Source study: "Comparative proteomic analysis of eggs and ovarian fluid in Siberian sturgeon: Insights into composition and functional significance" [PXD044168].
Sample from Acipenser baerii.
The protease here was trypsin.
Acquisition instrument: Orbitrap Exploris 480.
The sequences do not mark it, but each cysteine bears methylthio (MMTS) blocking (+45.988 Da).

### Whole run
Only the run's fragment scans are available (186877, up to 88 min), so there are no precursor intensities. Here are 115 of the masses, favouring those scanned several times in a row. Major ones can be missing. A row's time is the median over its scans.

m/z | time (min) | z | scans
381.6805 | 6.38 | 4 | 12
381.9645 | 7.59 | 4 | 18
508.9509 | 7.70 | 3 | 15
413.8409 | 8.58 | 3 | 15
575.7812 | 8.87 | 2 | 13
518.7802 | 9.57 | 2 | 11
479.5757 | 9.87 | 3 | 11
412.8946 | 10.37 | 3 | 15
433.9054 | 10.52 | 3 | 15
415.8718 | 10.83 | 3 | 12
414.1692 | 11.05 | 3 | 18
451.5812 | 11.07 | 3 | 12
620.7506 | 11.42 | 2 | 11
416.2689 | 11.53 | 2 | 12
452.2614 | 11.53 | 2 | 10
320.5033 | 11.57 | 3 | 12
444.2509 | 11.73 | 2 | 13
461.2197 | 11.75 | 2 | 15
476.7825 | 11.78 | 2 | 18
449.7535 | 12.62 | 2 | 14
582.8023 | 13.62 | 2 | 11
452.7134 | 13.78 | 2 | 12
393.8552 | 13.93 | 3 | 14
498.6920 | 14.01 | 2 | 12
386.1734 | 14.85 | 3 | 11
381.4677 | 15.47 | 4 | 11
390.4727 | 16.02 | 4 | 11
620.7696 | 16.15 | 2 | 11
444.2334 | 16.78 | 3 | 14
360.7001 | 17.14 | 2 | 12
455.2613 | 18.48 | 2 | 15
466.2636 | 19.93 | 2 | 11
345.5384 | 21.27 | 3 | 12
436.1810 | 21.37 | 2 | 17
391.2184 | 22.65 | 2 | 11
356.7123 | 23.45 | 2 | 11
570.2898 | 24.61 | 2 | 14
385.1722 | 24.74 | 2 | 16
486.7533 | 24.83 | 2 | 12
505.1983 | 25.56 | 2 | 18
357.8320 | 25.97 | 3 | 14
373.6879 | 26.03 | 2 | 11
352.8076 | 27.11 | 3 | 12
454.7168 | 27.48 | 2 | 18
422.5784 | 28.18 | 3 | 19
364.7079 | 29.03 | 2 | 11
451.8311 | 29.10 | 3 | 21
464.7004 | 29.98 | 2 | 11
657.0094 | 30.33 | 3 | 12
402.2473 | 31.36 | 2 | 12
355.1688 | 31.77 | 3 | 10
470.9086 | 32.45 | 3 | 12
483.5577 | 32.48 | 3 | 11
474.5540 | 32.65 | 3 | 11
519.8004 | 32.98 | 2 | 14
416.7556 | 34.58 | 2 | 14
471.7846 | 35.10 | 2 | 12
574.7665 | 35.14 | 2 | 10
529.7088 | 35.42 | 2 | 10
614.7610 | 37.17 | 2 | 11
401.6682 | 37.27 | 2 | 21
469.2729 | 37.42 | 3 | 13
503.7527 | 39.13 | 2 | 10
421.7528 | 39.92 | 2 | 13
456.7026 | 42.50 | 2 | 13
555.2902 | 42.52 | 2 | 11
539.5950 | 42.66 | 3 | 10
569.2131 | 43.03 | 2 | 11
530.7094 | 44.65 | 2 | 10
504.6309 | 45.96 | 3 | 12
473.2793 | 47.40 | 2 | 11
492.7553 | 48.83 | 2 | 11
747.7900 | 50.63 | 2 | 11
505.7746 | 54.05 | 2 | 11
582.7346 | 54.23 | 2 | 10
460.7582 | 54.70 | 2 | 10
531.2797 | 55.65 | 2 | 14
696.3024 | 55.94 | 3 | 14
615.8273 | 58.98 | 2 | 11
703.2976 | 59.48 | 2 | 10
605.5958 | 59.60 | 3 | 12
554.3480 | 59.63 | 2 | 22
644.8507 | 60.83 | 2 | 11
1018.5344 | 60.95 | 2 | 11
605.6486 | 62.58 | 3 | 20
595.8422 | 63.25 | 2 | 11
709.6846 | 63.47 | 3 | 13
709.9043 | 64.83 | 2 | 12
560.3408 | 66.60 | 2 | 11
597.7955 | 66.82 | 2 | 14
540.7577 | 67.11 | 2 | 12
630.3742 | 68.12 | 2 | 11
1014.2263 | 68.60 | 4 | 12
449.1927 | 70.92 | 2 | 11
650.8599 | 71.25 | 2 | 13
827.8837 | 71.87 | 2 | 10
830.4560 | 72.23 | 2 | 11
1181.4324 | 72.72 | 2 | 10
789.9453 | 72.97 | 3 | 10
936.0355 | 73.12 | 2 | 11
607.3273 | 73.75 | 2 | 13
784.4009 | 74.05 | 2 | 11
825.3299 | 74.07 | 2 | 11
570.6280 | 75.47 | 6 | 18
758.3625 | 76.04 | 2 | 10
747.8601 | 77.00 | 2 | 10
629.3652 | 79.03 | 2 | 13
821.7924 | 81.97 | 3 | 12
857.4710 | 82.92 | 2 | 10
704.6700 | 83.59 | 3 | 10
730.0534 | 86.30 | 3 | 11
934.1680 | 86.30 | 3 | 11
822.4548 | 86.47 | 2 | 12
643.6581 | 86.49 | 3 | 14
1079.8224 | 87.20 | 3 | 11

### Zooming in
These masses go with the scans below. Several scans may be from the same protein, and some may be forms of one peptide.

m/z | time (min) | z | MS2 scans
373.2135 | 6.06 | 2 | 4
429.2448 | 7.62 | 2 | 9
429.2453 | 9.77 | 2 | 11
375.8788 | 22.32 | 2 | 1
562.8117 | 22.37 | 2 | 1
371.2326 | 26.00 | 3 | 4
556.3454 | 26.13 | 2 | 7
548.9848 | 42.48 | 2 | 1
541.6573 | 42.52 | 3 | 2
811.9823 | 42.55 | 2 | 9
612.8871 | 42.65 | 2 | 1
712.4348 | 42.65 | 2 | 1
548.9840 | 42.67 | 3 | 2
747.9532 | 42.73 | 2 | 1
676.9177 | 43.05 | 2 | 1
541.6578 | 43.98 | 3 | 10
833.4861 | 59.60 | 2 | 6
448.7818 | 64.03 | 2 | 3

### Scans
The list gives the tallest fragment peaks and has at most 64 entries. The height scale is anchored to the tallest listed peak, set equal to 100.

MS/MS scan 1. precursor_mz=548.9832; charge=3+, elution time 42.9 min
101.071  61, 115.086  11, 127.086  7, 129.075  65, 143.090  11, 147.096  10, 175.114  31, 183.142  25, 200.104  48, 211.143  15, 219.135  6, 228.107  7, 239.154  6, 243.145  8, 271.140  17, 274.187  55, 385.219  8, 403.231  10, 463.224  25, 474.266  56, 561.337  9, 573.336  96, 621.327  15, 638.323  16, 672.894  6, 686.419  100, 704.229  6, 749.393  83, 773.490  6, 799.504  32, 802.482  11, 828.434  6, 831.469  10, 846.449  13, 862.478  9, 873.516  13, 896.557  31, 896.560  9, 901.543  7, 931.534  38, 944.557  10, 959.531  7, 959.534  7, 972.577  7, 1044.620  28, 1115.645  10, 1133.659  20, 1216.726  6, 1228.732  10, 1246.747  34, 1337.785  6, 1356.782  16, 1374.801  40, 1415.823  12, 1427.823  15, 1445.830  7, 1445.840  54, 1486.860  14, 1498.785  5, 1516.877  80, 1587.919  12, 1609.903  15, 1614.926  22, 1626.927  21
Candidate sequences: unknown

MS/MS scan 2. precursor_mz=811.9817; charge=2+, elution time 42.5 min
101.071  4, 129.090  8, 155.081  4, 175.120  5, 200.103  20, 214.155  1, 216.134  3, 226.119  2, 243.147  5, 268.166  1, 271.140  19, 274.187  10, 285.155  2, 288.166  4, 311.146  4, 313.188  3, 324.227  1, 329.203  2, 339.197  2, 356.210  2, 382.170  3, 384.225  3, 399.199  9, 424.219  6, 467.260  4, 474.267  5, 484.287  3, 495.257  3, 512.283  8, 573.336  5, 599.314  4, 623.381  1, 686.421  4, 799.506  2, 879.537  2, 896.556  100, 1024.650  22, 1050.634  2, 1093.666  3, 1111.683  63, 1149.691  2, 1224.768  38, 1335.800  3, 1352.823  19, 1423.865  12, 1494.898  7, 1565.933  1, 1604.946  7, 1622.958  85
Candidate sequences:
1) GAAAQLSKPLLVAEVR	99%
Peak identities: y8 (896.556); precursor (1622.958); y10 (1111.683); y11 (1224.768); y9 (1024.650); b3 (200.103); y12 (1352.823); b4 (271.140); y13 (1423.865); y2 (274.187); b5 (399.199); b6 (512.283); y14 (1494.898); a4 (243.147); y5 (573.336); y4 (474.267); y1 (175.120); b7 (599.314); a2 (101.071); y6 (686.421); int. SK (216.134); b5-17 (382.170); a6 (484.287); int. AAQL (384.225); int. AQL (313.188); y12-17 (1335.800); y10-18 (1093.666); b6-17 (495.257); y7 (799.506); y8-17 (879.537); b11 (1050.634); b12 (1149.691); y15 (1565.933); int. PLLVAE (623.381); int. PLL (324.227)

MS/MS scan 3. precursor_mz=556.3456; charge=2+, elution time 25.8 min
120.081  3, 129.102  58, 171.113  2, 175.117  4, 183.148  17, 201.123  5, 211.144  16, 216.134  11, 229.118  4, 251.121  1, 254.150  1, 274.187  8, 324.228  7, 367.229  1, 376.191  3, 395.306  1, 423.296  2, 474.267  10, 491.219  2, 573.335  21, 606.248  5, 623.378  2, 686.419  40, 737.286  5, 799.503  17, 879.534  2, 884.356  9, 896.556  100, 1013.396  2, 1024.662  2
Against scan 2, the neutral mass is about 511.27 Da lighter. The peaks in common include that scan's y1, y2, y4, y5, y6, y7 and y8.
Candidate sequences:
1) SKPLLVAEVR	99%
Peak identities: y8 (896.556); y6 (686.419); y5 (573.335); y7 (799.503); int. PL-28 (183.148); int. PL (211.144); b2 (216.134); y4 (474.267); y2 (274.187); int. PLL (324.228); int. EV-28 (201.123); int. EV (229.118); y1 (175.117); int. PLLV (423.296); y8-17 (879.534); int. PLLVAE (623.378); int. VA (171.113)

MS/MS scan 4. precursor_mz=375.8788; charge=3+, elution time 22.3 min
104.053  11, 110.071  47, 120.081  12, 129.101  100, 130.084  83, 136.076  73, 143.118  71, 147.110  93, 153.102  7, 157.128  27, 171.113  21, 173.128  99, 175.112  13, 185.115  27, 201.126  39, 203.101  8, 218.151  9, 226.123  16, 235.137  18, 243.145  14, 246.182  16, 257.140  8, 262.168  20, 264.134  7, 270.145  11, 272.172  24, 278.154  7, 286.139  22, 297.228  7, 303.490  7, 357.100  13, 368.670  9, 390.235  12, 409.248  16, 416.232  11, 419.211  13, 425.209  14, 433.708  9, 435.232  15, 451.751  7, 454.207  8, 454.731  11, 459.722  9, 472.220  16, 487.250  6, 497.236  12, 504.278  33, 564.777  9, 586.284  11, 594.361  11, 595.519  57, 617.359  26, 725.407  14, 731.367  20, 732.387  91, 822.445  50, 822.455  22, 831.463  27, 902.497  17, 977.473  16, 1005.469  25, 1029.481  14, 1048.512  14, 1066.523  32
Candidate sequences:
1) TTVPMKFTAK at M+2	99%
Peak identities: y1-18 (129.101); y1 (147.110); y1-17 (130.084); y2-17 (201.126); y7 (822.455); y6 (725.407); immonium F (120.081); immonium M (104.053); y5 (594.361); y2 (218.151); b2 (203.101)

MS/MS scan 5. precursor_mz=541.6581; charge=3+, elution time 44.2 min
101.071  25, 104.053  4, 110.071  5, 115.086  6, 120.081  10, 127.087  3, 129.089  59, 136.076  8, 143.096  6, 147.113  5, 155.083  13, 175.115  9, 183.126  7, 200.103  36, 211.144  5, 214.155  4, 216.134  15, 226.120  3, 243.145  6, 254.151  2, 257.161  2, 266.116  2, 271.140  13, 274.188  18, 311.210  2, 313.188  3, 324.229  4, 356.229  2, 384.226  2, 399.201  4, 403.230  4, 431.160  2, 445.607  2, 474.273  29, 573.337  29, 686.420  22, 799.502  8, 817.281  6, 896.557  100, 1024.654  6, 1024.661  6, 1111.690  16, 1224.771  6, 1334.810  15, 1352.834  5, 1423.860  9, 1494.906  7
Same neutral mass as scan 2, in a different charge state, but 2 min later. The peaks in common include that scan's y7, y8, y9, y10, y11, y12, y13 and y14.
Candidate sequences:
1) GAAAQLSKPLLVAEVR	99%
Peak identities: y8 (896.557); b3 (200.103); y4 (474.273); y5 (573.337); a2 (101.071); y6 (686.420); y2 (274.188); y10 (1111.690); y12-18 (1334.810); int. SK (216.134); b4 (271.140); y1 (175.115); y13 (1423.860); y7 (799.502); y14 (1494.906); y9 (1024.654); y11 (1224.771); a4 (243.145); int. PL (211.144); y12 (1352.834); b5 (399.201); y3 (403.230); int. PLL (324.229); int. AQL (313.188); y2-17 (257.161); int. AAQL (384.226)

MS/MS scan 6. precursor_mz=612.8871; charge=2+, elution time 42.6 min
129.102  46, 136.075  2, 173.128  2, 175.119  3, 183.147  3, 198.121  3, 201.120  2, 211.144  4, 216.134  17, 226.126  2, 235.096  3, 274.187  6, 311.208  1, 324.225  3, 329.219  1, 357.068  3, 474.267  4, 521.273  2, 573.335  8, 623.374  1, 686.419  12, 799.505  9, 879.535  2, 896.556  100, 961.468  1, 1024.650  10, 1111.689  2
Against scan 3, this peptide measures about 113.08 Da heavier. Shared peaks include scan 3's y1, y2, y4, y5, y6, y7 and y8. Shifted by that mass: scan 3's b2 to 329.219 (b3 here).
Candidate sequences:
1) LSKPLLVAEVR	99%
Peak identities: y8 (896.556); int. SK (216.134); y6 (686.419); y9 (1024.650); y7 (799.505); y5 (573.335); y2 (274.187); y4 (474.267); int. PL (211.144); int. PL-28 (183.147); int. PLL (324.225); int. SK-18 (198.121); y1 (175.119); y8-17 (879.535); a2 (173.128); y10 (1111.689); int. PLLVAE (623.374); b3-18 (311.208); b3 (329.219)

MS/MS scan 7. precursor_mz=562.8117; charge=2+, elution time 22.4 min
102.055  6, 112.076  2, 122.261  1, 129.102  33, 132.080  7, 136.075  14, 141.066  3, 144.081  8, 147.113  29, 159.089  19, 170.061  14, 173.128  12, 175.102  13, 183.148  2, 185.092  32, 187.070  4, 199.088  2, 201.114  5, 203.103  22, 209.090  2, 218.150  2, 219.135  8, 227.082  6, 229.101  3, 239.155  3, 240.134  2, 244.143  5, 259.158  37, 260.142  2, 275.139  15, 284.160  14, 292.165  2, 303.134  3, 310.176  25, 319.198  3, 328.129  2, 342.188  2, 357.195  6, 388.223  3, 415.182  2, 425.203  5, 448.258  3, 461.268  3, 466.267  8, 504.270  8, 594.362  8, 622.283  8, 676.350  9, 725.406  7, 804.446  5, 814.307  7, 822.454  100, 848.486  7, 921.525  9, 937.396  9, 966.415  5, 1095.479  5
Candidate sequences:
1) TTVPMKFTAK at M+1	99%
Peak identities: y7 (822.454); y1-18 (129.102); b2-18 (185.092); y1 (147.113); b2 (203.103); b3-18 (284.160); y8 (921.525); int. PMKFTA (676.350); y4 (466.267); y5 (594.362); y6 (725.406); int. PMK (357.195); y7-18 (804.446); y8^2 (461.268); y3 (319.198); int. PM (229.101); y4-18 (448.258); y2 (218.150); int. MK (260.142)

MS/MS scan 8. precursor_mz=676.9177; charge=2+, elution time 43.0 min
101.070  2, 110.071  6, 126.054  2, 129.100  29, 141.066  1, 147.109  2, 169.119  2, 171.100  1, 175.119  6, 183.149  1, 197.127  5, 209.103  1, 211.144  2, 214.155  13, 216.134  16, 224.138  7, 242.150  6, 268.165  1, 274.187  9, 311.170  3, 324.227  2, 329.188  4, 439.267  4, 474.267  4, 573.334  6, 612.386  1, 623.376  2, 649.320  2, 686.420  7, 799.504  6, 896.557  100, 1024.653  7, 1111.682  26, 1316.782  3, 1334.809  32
Against scan 6, the neutral mass is about 128.06 Da heavier. Shared peaks include scan 6's y2, y4, y5, y6, y7, y8, y9 and y10.
Candidate sequences:
1) QLSKPLLVAEVR	99%
Peak identities: y8 (896.557); y10 (1111.682); int. SK (216.134); a2 (214.155); y2 (274.187); y6 (686.420); y9 (1024.653); b2-18 (224.138); b2 (242.150); y5 (573.334); y7 (799.504); y1 (175.119); b4-18 (439.267); y4 (474.267); b3-18 (311.170); int. PLLVAE (623.376); int. PL (211.144); int. PLL (324.227); a1 (101.070); int. PL-28 (183.149)

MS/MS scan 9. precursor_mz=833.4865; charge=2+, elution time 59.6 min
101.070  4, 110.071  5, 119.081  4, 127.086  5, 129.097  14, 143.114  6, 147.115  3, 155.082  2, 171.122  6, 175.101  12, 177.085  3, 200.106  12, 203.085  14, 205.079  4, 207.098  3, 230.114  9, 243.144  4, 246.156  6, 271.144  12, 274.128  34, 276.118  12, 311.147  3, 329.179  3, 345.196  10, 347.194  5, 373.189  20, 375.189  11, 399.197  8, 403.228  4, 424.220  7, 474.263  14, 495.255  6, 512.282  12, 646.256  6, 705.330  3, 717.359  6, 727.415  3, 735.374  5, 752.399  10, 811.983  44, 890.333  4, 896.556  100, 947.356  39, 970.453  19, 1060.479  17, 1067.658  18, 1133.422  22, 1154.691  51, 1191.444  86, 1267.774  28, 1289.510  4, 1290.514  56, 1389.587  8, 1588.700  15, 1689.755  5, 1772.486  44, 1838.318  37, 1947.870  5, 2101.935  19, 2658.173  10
Against scan 5, this peptide measures about 43.01 Da heavier. Shared peaks include scan 5's b3, b4, b5, y3, y4 and y8. Shifted by that mass: scan 5's y9 to 1067.658, y10 to 1154.691, y11 to 1267.774.
Candidate sequences:
1) GAAAQLSK(+43.01)PLLVAEVR	90%
Peak identities: y8 (896.556); y10 (1154.691); y11 (1267.774); y9 (1067.658); y4 (474.263); b4 (271.144); b6 (512.282); b3 (200.106); b8-18 (752.399); b5 (399.197); b6-17 (495.255); a4 (243.144); a2 (101.070); y3 (403.228)

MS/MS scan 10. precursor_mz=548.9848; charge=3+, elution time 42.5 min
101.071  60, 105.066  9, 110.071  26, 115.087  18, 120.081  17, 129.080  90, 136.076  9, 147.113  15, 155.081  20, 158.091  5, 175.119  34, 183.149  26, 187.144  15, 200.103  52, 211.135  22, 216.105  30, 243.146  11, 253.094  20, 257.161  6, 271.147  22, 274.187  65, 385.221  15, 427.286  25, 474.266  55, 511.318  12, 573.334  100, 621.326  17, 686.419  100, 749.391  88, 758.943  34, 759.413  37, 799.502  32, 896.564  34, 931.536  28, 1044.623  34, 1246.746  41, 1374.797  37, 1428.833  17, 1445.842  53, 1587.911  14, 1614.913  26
Candidate sequences: unidentified

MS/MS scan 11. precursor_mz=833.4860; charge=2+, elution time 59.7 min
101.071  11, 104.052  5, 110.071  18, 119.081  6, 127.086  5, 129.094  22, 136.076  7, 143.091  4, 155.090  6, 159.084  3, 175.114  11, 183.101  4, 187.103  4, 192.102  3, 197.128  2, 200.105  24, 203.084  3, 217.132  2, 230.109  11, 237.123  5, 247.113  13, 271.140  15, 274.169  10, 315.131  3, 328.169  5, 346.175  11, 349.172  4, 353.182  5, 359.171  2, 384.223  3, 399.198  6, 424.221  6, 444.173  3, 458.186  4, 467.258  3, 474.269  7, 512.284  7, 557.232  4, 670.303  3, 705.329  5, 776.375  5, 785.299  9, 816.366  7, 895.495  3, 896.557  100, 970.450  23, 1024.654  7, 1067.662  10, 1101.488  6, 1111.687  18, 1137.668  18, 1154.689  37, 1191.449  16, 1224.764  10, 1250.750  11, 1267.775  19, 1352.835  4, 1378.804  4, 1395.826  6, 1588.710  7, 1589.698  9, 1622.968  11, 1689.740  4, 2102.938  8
Candidate sequences:
1) GAAAQLSK(+43.01)PLLVAEVR	40%
Peak identities: y8 (896.557); y10 (1154.689); b3 (200.105); y11 (1267.775); y10-17 (1137.668); b4 (271.140); a2 (101.071); y11-17 (1250.750); y9 (1067.662); y4 (474.269); b6 (512.284); b5 (399.198); y12 (1395.826); y12-17 (1378.804); int. AAQL (384.223)

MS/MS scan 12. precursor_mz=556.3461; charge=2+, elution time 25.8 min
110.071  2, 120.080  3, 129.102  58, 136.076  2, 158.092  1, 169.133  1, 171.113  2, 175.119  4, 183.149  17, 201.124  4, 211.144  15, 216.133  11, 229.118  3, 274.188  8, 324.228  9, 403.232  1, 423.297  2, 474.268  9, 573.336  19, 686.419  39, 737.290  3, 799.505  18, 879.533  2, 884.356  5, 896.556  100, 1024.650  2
The same precursor as scan 3 and at about the same time. Shared peaks include scan 3's b2, y1, y2, y4, y5, y6, y7 and y8.
Candidate sequences:
1) SKPLLVAEVR	99%
Peak identities: y8 (896.556); y6 (686.419); y5 (573.336); y7 (799.505); int. PL-28 (183.149); int. PL (211.144); b2 (216.133); y4 (474.268); int. PLL (324.228); y2 (274.188); y1 (175.119); int. EV-28 (201.124); int. EV (229.118); int. PLLV (423.297); int. VA (171.113); y8-17 (879.533); y9 (1024.650); y1-17 (158.092); y3 (403.232)

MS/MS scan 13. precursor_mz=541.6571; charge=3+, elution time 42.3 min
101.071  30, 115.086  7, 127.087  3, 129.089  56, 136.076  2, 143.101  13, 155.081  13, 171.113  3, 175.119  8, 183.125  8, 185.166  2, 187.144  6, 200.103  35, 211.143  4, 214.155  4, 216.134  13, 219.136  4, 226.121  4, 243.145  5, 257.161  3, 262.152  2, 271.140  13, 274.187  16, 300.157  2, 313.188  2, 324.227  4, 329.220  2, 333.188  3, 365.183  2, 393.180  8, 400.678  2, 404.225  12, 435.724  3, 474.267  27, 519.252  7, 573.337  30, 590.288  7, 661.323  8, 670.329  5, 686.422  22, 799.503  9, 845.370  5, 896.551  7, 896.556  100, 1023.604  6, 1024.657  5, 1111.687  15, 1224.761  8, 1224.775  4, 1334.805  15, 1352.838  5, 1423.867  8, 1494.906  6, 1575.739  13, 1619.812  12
The same neutral mass as scan 2, in a different charge state and at about the same time. The peaks in common include that scan's y7, y8, y9, y10, y11, y12, y13 and y14.
Candidate sequences:
1) GAAAQLSKPLLVAEVR	99%
Peak identities: y8 (896.556); b3 (200.103); y5 (573.337); a2 (101.071); y4 (474.267); y6 (686.422); y2 (274.187); y10 (1111.687); y12-18 (1334.805); int. SK (216.134); b4 (271.140); b9-17^2 (404.225); y7 (799.503); y13 (1423.867); y1 (175.119); y11 (1224.761); y14 (1494.906); y9 (1024.657); y12 (1352.838); a4 (243.145); int. PL (211.143); int. PLL (324.227); int. VA (171.113); y2-17 (257.161); int. AQL (313.188); int. VAE (300.157); int. LSK (329.220)

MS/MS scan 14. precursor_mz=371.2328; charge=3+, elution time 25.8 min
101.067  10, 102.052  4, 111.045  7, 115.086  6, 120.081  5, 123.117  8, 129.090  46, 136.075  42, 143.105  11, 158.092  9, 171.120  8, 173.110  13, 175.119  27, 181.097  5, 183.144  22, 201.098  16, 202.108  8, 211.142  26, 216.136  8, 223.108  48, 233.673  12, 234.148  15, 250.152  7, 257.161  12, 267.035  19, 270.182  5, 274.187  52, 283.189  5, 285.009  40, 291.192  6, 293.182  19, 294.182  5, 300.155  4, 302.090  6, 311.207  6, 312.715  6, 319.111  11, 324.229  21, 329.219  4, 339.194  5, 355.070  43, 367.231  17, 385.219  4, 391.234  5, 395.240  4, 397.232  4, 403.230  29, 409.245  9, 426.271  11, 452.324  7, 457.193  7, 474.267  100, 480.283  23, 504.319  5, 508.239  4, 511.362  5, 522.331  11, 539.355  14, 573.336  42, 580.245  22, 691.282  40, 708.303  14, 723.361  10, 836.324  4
Same neutral mass as scan 3, at another charge and at about the same time. Recurring here: that scan's b2, y1, y2, y4 and y5.
Candidate sequences:
1) SKPLLVAEVR	99%
Peak identities: y4 (474.267); y2 (274.187); y5 (573.336); y3 (403.230); y1 (175.119); int. PLL (324.229); b5 (539.355); y2-17 (257.161); b4 (426.271); b5-17 (522.331); b4-17 (409.245); y1-17 (158.092); b2 (216.136); int. KPLL (452.324); b5^2 (270.182); y9-17^2 (504.319); a5 (511.362); y3-18 (385.219); int. VAE (300.155)

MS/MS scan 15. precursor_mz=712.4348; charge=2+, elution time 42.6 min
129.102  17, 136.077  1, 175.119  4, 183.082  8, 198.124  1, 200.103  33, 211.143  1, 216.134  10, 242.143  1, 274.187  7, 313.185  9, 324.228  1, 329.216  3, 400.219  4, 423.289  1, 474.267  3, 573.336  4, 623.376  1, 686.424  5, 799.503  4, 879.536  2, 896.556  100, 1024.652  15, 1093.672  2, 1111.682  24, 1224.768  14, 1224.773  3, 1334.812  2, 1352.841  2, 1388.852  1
Compared with scan 8, this peptide measures about 71.03 Da heavier. The peaks in common include that scan's y2, y4, y5, y6, y7, y8, y9 and y10. Shifted by that mass: scan 8's b2 to 313.185 (b3 here).
Candidate sequences:
1) AQLSKPLLVAEVR	99%
Peak identities: y8 (896.556); b2 (200.103); y10 (1111.682); y9 (1024.652); y11 (1224.768); int. SK (216.134); b3 (313.185); y2 (274.187); y6 (686.424); y5 (573.336); y7 (799.503); y1 (175.119); b4 (400.219); int. LSK (329.216); y4 (474.267); y12-18 (1334.812); y8-17 (879.536); y10-18 (1093.672); int. PLL (324.228); int. SK-18 (198.124); int. PLLVAE (623.376); int. PL (211.143)

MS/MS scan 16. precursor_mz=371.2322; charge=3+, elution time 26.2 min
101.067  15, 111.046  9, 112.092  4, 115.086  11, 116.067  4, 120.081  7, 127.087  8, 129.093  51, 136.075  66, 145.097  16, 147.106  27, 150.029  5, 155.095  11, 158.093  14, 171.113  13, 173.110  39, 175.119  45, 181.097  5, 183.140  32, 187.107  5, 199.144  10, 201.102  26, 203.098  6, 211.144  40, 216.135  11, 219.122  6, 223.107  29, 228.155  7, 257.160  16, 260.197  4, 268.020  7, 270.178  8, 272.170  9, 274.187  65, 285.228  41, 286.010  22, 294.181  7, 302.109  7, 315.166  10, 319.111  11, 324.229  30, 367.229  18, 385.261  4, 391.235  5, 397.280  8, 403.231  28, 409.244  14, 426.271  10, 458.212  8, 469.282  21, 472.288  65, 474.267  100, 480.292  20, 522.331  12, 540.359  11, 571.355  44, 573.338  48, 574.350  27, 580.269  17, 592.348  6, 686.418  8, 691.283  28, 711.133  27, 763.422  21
The same precursor as scan 14 and at about the same time. The peaks in common include that scan's b2, b4, b5^2, y1, y2, y3, y4 and y5.
Candidate sequences:
1) SKPLLVAEVR	99%
Peak identities: y4 (474.267); y2 (274.187); y5 (573.338); y1 (175.119); int. PLL (324.229); y3 (403.231); b9^2 (469.282); y2-17 (257.160); b4-17 (409.244); y1-17 (158.093); b5-17 (522.331); b2 (216.135); b4 (426.271); y6 (686.418); b5^2 (270.178); int. LLVA (397.280)

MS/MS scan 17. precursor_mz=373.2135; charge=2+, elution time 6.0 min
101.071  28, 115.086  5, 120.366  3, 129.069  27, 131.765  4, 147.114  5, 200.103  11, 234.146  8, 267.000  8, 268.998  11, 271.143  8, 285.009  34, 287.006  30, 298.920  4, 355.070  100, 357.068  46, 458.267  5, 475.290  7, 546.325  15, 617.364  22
Relative to scan 2, this peptide measures about 877.54 Da lighter. The peaks in common include that scan's b3 and b4. Shifted by that mass: scan 2's y9 to 147.114 (y1 here), y10 to 234.146 (y2 here), y12 to 475.290 (y4 here), y13 to 546.325 (y5 here), y14 to 617.364 (y6 here).
Candidate sequences:
1) GAAAQLSK	99%
Peak identities: a2 (101.071); y6 (617.364); y5 (546.325); b3 (200.103); b4 (271.143); y2 (234.146); y4 (475.290); y1 (147.114); y4-17 (458.267)

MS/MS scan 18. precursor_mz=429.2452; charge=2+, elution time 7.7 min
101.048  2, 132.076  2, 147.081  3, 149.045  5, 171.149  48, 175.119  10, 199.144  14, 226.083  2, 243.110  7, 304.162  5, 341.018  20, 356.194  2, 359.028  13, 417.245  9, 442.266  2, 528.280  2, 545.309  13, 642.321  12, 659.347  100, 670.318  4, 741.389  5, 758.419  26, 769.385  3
Candidate sequences:
1) VVNQLER	99%
Peak identities: y5 (659.347); a2 (171.149); y6 (758.419); b2 (199.144); y4 (545.309); y5-17 (642.321); y1 (175.119); y3 (417.245); int. NQ (243.110); y2 (304.162); y6-17 (741.389); y4-17 (528.280); int. NQL (356.194)

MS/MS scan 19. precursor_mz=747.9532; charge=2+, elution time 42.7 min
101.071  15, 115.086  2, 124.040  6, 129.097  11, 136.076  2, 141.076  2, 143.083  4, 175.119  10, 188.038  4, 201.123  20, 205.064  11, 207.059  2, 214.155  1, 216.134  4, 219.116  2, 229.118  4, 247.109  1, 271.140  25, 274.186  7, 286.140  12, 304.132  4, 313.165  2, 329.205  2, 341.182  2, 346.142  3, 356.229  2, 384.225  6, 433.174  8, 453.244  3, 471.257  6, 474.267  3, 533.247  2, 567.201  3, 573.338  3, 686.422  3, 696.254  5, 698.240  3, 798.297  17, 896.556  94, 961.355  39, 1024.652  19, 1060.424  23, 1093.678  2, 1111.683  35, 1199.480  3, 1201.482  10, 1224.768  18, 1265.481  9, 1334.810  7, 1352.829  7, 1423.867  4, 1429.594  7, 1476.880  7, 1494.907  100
Against scan 15, the neutral mass is about 71.04 Da heavier. Shared peaks include that scan's y2, y4, y5, y6, y8, y9, y10 and y11. Shifted by that mass: scan 15's b2 to 271.140 (b3 here), b3 to 384.225 (b4 here), b4 to 471.257 (b5 here).
Candidate sequences:
1) AAQLSKPLLVAEVR	99%
Peak identities: precursor (1494.907); y8 (896.556); y10 (1111.683); b3 (271.140); int. LS (201.123); y9 (1024.652); y11 (1224.768); immonium Q (101.071); y1 (175.119); y12-18 (1334.810); y2 (274.186); y12 (1352.829); b5 (471.257); b4 (384.225); y13 (1423.867); b2 (143.083); int. SK (216.134); int. EV (229.118); y5 (573.338); y4 (474.267); y6 (686.422); b5-18 (453.244); a4 (356.229); y10-18 (1093.678); a2 (115.086)

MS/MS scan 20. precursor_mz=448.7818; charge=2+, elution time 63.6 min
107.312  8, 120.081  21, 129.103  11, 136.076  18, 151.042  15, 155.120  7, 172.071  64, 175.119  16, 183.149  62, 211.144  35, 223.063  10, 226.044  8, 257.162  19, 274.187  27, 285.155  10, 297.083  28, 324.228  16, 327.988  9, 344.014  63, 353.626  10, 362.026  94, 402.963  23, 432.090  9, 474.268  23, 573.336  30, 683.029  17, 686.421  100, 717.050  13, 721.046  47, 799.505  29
Relative to scan 16, this peptide measures about 215.13 Da lighter. The peaks in common include that scan's y1, y2, y4, y5 and y6. Moved by the same mass: that scan's b4 to 211.144 (b2 here).
Candidate sequences:
1) PLLVAEVR	99%
Peak identities: y6 (686.421); a2 (183.149); b2 (211.144); y5 (573.336); y7 (799.505); y2 (274.187); y4 (474.268); y2-17 (257.162); b3 (324.228); y1 (175.119)

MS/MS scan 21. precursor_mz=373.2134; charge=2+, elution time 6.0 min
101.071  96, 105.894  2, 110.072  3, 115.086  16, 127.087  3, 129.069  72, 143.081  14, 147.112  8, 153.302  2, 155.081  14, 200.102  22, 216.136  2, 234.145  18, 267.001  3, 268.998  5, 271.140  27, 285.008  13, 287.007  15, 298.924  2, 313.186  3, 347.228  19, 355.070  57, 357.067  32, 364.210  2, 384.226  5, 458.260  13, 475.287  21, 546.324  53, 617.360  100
Same precursor as scan 17 and at about the same time. Recurring here: that scan's b3, b4, y1, y2, y4, y5 and y6.
Candidate sequences:
1) GAAAQLSK	99%
Peak identities: y6 (617.360); a2 (101.071); y5 (546.324); b4 (271.140); b3 (200.102); y4 (475.287); y3 (347.228); y2 (234.145); int. AA-28 (115.086); int. AA (143.081); y4-17 (458.260); y1 (147.112); int. AAQL (384.226); int. AQL (313.186); precursor-18^2 (364.210); y2-18 (216.136)

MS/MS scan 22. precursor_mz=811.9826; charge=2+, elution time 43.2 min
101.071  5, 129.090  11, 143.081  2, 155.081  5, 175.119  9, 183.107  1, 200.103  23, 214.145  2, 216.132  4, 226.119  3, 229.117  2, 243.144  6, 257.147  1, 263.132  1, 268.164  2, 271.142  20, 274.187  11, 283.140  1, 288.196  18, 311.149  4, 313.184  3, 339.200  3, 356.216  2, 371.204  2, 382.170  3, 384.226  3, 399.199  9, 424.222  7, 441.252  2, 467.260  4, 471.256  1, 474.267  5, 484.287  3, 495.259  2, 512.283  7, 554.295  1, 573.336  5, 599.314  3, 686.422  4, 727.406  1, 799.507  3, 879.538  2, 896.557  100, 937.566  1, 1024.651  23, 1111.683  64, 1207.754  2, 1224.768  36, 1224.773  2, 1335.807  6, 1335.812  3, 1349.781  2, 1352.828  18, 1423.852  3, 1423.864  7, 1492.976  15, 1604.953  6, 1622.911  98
Same neutral mass as scan 13, at another charge. Shared peaks include scan 13's y6, y7, y8, y9, y10, y11, y12 and y13.
Candidate sequences:
1) GAAAQLSKPLLVAEVR	99%
Peak identities: y8 (896.557); y10 (1111.683); y11 (1224.768); b3 (200.103); y9 (1024.651); b4 (271.142); y12 (1352.828); y2 (274.187); b5 (399.199); y1 (175.119); b6 (512.283); y13 (1423.864); y12-17 (1335.807); a4 (243.144); a2 (101.071); y4 (474.267); y5 (573.336); y6 (686.422); b7 (599.314); int. AAQL (384.226); a6 (484.287); b5-17 (382.170); y7 (799.507); int. AA (143.081); b6-17 (495.259); b14 (1349.781); a5 (371.204); y8-17 (879.538); int. EV (229.117); b8 (727.406)

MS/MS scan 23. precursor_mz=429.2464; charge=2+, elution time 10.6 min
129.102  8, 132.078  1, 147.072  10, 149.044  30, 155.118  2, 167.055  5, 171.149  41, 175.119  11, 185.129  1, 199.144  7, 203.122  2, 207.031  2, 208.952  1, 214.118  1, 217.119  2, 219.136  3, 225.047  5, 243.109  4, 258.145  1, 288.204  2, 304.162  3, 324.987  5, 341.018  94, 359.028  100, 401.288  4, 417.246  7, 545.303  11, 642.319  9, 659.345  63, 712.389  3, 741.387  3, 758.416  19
Same precursor as scan 18, but 3 min later. Recurring here: that scan's b2, y1, y2, y3, y4, y5 and y6.
Candidate sequences:
1) VVNQLER	99%
Peak identities: y5 (659.345); a2 (171.149); y6 (758.416); y1 (175.119); y4 (545.303); y5-17 (642.319); b2 (199.144); y3 (417.246); y2 (304.162); y6-17 (741.387)

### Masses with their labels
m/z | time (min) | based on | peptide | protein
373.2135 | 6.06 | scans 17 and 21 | GAAAQLSK | Vitellogenin (E1AW13)
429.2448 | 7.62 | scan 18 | VVNQLER | Vitellogenin (E1AW13)
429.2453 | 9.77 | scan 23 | VVNQLER | Vitellogenin (E1AW13)
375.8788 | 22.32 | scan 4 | TTVPMKFTAK at M+2 | Vitellogenin (E1AW13)
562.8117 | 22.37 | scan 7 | TTVPMKFTAK at M+1 | Vitellogenin (E1AW13)
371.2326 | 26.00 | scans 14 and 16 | SKPLLVAEVR | Vitellogenin (E1AW13)
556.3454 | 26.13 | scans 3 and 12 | SKPLLVAEVR | Vitellogenin (E1AW13)
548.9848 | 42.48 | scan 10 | no label | -
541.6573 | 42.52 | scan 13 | GAAAQLSKPLLVAEVR | Vitellogenin (E1AW13)
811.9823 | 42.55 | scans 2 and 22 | GAAAQLSKPLLVAEVR | Vitellogenin (E1AW13)
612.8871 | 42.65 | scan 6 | LSKPLLVAEVR | Vitellogenin (E1AW13)
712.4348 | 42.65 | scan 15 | AQLSKPLLVAEVR | Vitellogenin (E1AW13)
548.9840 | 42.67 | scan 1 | no label | -
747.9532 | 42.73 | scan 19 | AAQLSKPLLVAEVR | Vitellogenin (E1AW13)
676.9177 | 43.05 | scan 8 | QLSKPLLVAEVR | Vitellogenin (E1AW13)
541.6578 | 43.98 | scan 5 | GAAAQLSKPLLVAEVR | Vitellogenin (E1AW13)
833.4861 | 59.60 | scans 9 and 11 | GAAAQLSK(+43.01)PLLVAEVR | Vitellogenin (E1AW13)
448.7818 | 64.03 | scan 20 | PLLVAEVR | Vitellogenin (E1AW13)

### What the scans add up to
- Scans 2, 3, 4, 5, 6, 7, 8, 9, 12, 13, 14, 15, 16, 17, 18, 19, 20, 21, 22 and 23: 10 peptides of Vitellogenin (E1AW13, Acipenser baerii). These scans cover residues 753-775 and 861-870 of its 1669 residues. Scan 11 may belong here too.